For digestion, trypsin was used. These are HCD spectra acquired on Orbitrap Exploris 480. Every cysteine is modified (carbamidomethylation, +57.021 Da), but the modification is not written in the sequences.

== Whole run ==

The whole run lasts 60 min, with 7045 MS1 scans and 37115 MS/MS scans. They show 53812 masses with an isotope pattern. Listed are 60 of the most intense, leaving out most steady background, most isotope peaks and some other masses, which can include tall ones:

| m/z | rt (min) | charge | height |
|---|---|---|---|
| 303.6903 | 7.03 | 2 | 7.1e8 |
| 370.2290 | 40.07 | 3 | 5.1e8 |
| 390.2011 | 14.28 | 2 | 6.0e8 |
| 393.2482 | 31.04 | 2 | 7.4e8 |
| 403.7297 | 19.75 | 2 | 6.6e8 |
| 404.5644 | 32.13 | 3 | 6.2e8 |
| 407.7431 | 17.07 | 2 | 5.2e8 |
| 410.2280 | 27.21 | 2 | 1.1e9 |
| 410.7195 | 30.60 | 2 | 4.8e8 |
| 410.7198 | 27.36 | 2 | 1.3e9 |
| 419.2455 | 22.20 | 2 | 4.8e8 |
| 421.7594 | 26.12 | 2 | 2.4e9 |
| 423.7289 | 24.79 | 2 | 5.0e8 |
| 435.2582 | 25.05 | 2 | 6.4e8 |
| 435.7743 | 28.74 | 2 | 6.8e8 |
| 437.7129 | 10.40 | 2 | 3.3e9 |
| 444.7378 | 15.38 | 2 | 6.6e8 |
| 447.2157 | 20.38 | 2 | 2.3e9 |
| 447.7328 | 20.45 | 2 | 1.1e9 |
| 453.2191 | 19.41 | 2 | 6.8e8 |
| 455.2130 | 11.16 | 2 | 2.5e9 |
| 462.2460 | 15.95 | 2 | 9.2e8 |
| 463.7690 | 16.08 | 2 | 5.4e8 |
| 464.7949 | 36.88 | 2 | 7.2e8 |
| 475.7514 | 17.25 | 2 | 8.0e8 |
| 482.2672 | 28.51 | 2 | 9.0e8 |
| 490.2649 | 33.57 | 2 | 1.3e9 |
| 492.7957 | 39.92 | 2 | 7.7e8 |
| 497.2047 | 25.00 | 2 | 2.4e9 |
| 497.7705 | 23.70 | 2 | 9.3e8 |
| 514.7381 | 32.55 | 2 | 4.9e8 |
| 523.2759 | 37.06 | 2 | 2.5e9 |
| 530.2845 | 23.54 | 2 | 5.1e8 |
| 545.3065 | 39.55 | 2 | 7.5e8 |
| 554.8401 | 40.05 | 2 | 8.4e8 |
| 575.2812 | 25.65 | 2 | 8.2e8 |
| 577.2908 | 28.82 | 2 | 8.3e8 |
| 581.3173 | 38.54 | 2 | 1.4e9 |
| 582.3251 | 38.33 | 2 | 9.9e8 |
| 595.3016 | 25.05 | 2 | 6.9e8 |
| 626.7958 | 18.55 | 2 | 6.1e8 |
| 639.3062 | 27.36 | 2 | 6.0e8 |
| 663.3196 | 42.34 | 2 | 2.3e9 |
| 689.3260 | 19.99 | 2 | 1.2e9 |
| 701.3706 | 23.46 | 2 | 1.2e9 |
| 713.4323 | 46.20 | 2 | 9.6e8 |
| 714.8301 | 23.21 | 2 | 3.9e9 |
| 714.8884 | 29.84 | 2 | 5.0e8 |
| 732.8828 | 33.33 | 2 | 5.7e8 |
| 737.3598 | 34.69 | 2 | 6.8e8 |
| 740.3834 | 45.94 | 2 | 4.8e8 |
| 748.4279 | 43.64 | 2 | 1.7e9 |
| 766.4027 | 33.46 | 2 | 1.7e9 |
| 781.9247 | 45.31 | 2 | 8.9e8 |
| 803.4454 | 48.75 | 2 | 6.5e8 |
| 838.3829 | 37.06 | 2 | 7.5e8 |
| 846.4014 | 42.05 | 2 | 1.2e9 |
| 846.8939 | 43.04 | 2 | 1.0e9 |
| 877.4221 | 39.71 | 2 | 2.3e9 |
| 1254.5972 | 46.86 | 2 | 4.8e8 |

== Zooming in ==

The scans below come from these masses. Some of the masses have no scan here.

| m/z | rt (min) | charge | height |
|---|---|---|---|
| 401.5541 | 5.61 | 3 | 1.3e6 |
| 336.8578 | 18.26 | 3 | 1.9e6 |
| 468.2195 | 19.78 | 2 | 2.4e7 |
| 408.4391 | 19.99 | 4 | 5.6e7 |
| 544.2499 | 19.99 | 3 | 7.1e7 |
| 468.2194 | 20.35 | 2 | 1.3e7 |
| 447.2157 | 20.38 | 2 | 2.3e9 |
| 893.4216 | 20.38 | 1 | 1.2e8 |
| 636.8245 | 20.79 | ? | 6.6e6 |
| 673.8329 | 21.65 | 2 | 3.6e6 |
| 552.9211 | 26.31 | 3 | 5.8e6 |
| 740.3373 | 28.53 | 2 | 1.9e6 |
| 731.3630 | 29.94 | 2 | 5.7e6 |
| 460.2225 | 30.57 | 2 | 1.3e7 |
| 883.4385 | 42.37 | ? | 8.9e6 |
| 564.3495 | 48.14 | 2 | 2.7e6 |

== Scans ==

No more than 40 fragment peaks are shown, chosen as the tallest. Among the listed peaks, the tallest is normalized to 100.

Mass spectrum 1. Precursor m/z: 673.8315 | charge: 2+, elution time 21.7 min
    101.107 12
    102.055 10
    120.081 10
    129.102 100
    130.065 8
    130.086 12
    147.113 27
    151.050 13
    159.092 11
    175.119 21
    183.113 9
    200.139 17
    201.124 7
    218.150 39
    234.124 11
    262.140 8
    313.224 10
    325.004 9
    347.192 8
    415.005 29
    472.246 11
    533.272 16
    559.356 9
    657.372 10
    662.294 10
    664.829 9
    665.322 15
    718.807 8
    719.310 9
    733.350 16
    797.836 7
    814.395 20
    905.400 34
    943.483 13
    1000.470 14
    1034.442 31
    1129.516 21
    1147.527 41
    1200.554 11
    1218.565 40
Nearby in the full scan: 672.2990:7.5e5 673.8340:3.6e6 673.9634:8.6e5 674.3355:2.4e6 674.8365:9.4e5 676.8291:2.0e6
Putative peptide: KALEGDAEWEAK (confidence 99%)
Ion assignments:
y1-H2O: 129.102
y10: 1147.527
y11: 1218.565
y2: 218.150
y8: 905.400
y9: 1034.442
y1: 147.113
b10: 1129.516
b8: 814.395
b2: 200.139
y4: 533.272
y6: 733.350
precursor-NH3++: 665.322
b9: 1000.470
a1: 101.107
y1-NH3: 130.086
Imm-W: 159.092
b11: 1200.554
Imm-E: 102.055
b3: 313.224
precursor-H2O++: 664.829
b2-NH3: 183.113
y3: 347.192
y2-NH3: 201.124

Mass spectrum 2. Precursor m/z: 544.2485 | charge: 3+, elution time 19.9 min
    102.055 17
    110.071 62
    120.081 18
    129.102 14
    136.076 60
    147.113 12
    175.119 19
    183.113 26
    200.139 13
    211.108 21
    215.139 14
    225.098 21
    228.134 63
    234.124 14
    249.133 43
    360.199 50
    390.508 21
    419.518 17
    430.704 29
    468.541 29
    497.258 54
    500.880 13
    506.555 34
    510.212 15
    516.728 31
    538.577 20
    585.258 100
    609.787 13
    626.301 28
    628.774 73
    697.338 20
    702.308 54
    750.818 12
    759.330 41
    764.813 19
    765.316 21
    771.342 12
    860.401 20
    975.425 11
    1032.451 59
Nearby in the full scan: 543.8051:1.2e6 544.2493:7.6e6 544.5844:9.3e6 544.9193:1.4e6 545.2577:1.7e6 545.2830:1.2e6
Putative peptide: LNFSHGDYAEHGQR (confidence 99%)
Ion assignments:
y10++: 585.258
y11++: 628.774
b2: 228.134
Imm-H: 110.071
Imm-Y: 136.076
y9: 1032.451
y12++: 702.308
y4: 497.258
y3: 360.199
y4++: 249.133
y13++: 759.330
y13+++: 506.555
y9++: 516.728
y7++: 430.704
y12+++: 468.541
y5: 626.301
SH internal: 225.098
b2-NH3: 211.108
y7: 860.401
y6: 697.338
precursor-NH3+++: 538.577
y1: 175.119
Imm-F: 120.081
Imm-E: 102.055
y11+++: 419.518
a2: 200.139
b7: 771.342
y13-NH3++: 750.818
y8: 975.425

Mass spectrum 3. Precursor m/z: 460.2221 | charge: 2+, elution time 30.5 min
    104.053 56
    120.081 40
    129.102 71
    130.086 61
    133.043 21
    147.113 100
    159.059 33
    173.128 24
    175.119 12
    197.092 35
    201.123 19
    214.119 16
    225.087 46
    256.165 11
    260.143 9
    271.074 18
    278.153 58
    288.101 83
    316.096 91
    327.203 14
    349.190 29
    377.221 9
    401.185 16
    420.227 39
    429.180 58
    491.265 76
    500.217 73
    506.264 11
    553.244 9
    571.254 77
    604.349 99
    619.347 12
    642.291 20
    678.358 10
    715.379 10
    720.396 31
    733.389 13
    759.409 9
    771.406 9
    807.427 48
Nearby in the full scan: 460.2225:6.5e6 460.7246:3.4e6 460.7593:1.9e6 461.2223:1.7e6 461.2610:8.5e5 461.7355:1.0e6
Putative peptide: (+26)-CELAAAMK (confidence 90%)
Ion assignments:
y1: 147.113
y6: 604.349
b2: 316.096
a2: 288.101
b5: 571.254
y5: 491.265
b4: 500.217
y1-H2O: 129.102
y1-NH3: 130.086
y2: 278.153
b3: 429.180
Imm-M: 104.053
y4: 420.227
a1: 159.059
y3: 349.190
Imm-C(cam): 133.043
b6: 642.291
a3: 401.185
AAA internal: 214.119
LAAA internal: 327.203
y7: 733.389
LAA internal: 256.165
y7-H2O: 715.379
b5-H2O: 553.244
y2-H2O: 260.143

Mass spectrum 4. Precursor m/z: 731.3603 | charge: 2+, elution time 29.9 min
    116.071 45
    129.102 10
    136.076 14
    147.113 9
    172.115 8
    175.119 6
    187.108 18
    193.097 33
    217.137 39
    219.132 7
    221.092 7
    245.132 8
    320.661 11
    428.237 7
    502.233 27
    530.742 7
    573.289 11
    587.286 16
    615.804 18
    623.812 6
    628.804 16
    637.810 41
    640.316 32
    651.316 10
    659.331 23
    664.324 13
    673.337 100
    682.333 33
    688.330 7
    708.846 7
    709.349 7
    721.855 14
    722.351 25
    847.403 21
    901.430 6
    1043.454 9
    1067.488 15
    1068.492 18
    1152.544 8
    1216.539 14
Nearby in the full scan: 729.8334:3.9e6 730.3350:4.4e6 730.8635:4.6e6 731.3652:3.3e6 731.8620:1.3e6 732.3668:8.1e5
Putative peptide: DRRPDAYEGLTAP selected as M+1 (confidence 99%)
Ion assignments:
y1: 116.071
b11++: 637.810
b5: 640.316
b8++: 502.233
precursor-NH3++: 722.351
y2: 187.108
b11-H2O++: 628.804
b10++: 587.286
precursor-H2O++: 721.855
Imm-Y: 136.076
b12-H2O++: 664.324
b9-NH3: 1043.454
b3: 428.237
b9++: 530.742

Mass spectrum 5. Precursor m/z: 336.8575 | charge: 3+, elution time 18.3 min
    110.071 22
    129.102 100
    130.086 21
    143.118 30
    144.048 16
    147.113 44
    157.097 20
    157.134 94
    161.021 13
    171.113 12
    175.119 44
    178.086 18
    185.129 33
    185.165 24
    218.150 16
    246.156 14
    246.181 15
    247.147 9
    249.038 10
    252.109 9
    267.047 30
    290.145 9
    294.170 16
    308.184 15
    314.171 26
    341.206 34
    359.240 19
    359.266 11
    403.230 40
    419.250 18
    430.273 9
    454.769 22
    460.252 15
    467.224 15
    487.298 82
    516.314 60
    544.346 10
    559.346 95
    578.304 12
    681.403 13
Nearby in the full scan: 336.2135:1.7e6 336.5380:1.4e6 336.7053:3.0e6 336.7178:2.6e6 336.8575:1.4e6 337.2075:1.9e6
Putative peptide: VNHGLELAR (confidence 65%); none of these (confidence 35%)
Ion assignments:
y1: 175.119
Imm-H: 110.071
y3: 359.240
y2: 246.156

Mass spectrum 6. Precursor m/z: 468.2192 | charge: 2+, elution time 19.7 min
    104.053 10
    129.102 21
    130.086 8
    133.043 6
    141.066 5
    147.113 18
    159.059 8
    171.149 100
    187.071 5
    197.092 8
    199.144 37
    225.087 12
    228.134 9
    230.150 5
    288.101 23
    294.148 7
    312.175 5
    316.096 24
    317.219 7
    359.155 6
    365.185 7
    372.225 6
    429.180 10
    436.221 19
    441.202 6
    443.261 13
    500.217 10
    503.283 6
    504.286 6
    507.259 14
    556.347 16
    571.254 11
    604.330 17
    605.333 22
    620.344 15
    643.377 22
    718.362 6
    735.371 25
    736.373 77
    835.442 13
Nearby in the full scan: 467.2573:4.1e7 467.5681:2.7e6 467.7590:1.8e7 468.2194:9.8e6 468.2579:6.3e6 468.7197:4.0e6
Relative to scan 3, the neutral mass is about 15.99 Da heavier. Recurring here: scan 3's b2, b3, b4, b5 and y1. Moved by the same mass: that scan's y2 to 294.148, y3 to 365.185, y4 to 436.221, y5 to 507.259, y6 to 620.344.
Putative peptide: (+26)-CELAAAM(ox)K (confidence 90%)
Ion assignments:
b2: 316.096
a2: 288.101
y1-H2O: 129.102
y4: 436.221
y1: 147.113
y6-CH4SO: 556.347
y6: 620.344
y5: 507.259
y5-CH4SO: 443.261
b5: 571.254
b3: 429.180
b4: 500.217
Imm-M: 104.053
y1-NH3: 130.086
a1: 159.059
y2: 294.148
y3: 365.185
y4-CH4SO: 372.225
Imm-C(cam): 133.043
y2-CH4SO: 230.150

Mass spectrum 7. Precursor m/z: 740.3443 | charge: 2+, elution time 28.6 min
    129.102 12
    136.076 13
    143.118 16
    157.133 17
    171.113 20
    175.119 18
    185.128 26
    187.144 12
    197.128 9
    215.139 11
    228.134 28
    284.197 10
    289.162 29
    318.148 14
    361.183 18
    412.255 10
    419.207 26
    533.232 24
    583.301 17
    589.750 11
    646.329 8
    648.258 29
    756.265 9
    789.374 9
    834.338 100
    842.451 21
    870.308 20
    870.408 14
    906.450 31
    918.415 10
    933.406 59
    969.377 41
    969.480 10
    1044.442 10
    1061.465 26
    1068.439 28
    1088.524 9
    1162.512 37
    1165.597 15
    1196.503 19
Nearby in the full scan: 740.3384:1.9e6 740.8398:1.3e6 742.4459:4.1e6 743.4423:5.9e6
Putative peptide: ITDEDPYQVPM(ox)R (confidence 90%)
Ion assignments:
y7: 906.450
y3: 419.207
y7-CH4SO: 842.451
y1: 175.119
Imm-Y: 136.076
a2: 187.144
b2: 215.139
b9-NH3: 1044.442
b2-H2O: 197.128
y5: 646.329

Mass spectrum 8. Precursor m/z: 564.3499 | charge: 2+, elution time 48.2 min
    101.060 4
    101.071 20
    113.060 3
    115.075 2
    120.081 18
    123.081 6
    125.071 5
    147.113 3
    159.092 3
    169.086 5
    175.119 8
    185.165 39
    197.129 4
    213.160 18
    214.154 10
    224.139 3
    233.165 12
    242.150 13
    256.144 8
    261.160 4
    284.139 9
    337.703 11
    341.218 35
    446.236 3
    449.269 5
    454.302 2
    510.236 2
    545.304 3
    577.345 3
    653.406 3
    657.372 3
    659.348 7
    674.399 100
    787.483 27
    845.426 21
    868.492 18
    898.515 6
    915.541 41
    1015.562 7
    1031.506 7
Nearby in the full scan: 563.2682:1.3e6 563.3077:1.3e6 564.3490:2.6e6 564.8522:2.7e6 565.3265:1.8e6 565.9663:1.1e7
Putative peptide: VIQLPAFLAR (confidence 99%)
Ion assignments:
y6: 674.399
y8: 915.541
a2: 185.165
b3: 341.218
y7: 787.483
Imm-Q: 101.071
Imm-F: 120.081
b2: 213.160
IQ internal: 242.150
FL-CO internal: 233.165
y6++: 337.703
IQ-CO internal: 214.154
y1: 175.119
y8-NH3: 898.515
FL internal: 261.160
y5: 577.345
y6-NH3: 657.372
b4: 454.302

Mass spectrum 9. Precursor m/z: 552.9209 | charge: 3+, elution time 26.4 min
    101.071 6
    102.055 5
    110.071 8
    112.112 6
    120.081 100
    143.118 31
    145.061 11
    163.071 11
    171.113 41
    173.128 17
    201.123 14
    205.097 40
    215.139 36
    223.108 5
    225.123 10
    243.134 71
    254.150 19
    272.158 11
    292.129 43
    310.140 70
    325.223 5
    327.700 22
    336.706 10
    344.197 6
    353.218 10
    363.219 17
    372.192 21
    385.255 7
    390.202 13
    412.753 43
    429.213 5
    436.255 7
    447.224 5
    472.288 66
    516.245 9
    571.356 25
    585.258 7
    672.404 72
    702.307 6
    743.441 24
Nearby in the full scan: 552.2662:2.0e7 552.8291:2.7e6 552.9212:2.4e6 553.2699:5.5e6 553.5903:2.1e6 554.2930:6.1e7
Putative peptide: unassigned

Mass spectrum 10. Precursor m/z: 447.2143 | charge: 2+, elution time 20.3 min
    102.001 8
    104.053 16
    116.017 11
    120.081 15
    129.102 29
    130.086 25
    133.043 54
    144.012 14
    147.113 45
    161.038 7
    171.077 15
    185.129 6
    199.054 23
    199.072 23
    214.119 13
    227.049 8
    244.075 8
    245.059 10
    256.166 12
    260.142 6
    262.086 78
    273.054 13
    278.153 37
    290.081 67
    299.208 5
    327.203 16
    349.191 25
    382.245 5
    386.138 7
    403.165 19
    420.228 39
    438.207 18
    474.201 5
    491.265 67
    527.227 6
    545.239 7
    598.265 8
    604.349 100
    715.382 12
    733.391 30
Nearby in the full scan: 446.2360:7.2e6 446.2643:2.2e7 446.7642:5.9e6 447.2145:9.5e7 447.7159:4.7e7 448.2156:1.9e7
Against scan 3, this peptide measures about 26.02 Da lighter. Recurring here: that scan's y1, y2, y3, y4, y5, y6 and y7. Moved by the same mass: scan 3's b2 to 290.081, b3 to 403.165, b4 to 474.201, b5 to 545.239.
Putative peptide: CELAAAMK (confidence 99%)
Ion assignments:
y6: 604.349
a2: 262.086
y5: 491.265
b2: 290.081
a1: 133.043
y1: 147.113
y4: 420.228
y2: 278.153
y7: 733.391
y1-H2O: 129.102
y1-NH3: 130.086
y3: 349.191
b3: 403.165
precursor-H2O++: 438.207
Imm-M: 104.053
LAAA internal: 327.203
AAA internal: 214.119
LAA internal: 256.166
y7-H2O: 715.382
b6-H2O: 598.265
b5: 545.239
LA internal: 185.129
y2-H2O: 260.142
b5-H2O: 527.227
b4: 474.201

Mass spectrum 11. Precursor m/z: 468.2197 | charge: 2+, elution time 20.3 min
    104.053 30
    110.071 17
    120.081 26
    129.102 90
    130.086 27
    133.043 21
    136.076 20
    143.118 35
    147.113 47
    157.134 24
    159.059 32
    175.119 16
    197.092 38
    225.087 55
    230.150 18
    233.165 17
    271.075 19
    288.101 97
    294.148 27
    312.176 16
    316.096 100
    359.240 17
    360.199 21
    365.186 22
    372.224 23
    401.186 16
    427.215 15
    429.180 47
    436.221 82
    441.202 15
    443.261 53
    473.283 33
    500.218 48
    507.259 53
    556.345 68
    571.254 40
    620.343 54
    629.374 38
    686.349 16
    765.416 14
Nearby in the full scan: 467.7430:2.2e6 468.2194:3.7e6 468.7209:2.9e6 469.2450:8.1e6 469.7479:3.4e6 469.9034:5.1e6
The same precursor as scan 6. Shared peaks include that scan's b4, b5, y1, y2, y3, y4, y5 and y6.
Putative peptide: (+26)-CELAAAM(ox)K (confidence 90%)
Ion assignments:
b2: 316.096
a2: 288.101
y1-H2O: 129.102
y4: 436.221
y6-CH4SO: 556.345
y6: 620.343
y5: 507.259
y5-CH4SO: 443.261
b4: 500.218
y1: 147.113
b3: 429.180
b5: 571.254
a1: 159.059
Imm-M: 104.053
y2: 294.148
y1-NH3: 130.086
y4-CH4SO: 372.224
y3: 365.186
Imm-C(cam): 133.043
y2-CH4SO: 230.150
a3: 401.186

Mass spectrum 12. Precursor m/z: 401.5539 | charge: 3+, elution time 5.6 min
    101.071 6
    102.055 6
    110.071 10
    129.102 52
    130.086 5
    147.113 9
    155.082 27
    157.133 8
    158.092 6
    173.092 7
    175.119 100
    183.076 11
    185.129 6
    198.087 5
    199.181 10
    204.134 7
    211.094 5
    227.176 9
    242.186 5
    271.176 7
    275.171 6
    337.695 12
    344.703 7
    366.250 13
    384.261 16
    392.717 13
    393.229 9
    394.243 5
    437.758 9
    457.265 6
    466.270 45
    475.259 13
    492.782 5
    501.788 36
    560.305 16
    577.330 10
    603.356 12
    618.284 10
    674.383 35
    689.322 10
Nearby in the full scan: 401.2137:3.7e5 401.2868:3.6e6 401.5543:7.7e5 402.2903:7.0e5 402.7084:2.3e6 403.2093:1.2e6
Putative peptide: EAAGSALKGDRK (confidence 98%)
Ion assignments:
y1-H2O: 129.102
y9++: 466.270
y10++: 501.788
y4: 475.259
y5: 603.356
b2-H2O: 183.076
y8++: 437.758
y1: 147.113
a2: 173.092
y9-H2O++: 457.265
a1: 102.055
y7++: 394.243
y1-NH3: 130.086
y10-H2O++: 492.782

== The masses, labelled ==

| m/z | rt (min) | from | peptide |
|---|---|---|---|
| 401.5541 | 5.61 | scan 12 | EAAGSALKGDRK |
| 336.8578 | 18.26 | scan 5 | VNHGLELAR (uncertain) |
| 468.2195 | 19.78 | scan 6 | (+26)-CELAAAM(ox)K |
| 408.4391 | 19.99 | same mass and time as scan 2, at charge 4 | LNFSHGDYAEHGQR |
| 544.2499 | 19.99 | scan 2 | LNFSHGDYAEHGQR |
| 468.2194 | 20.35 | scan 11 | (+26)-CELAAAM(ox)K |
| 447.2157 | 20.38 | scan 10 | CELAAAMK |
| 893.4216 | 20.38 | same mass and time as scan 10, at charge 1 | CELAAAMK |
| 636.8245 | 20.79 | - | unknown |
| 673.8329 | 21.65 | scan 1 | KALEGDAEWEAK |
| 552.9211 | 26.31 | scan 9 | unknown |
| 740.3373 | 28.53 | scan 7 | ITDEDPYQVPM(ox)R |
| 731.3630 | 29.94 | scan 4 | DRRPDAYEGLTAP selected as M+1 |
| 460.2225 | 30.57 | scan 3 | (+26)-CELAAAMK |
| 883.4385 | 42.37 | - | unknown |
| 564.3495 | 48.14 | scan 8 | VIQLPAFLAR |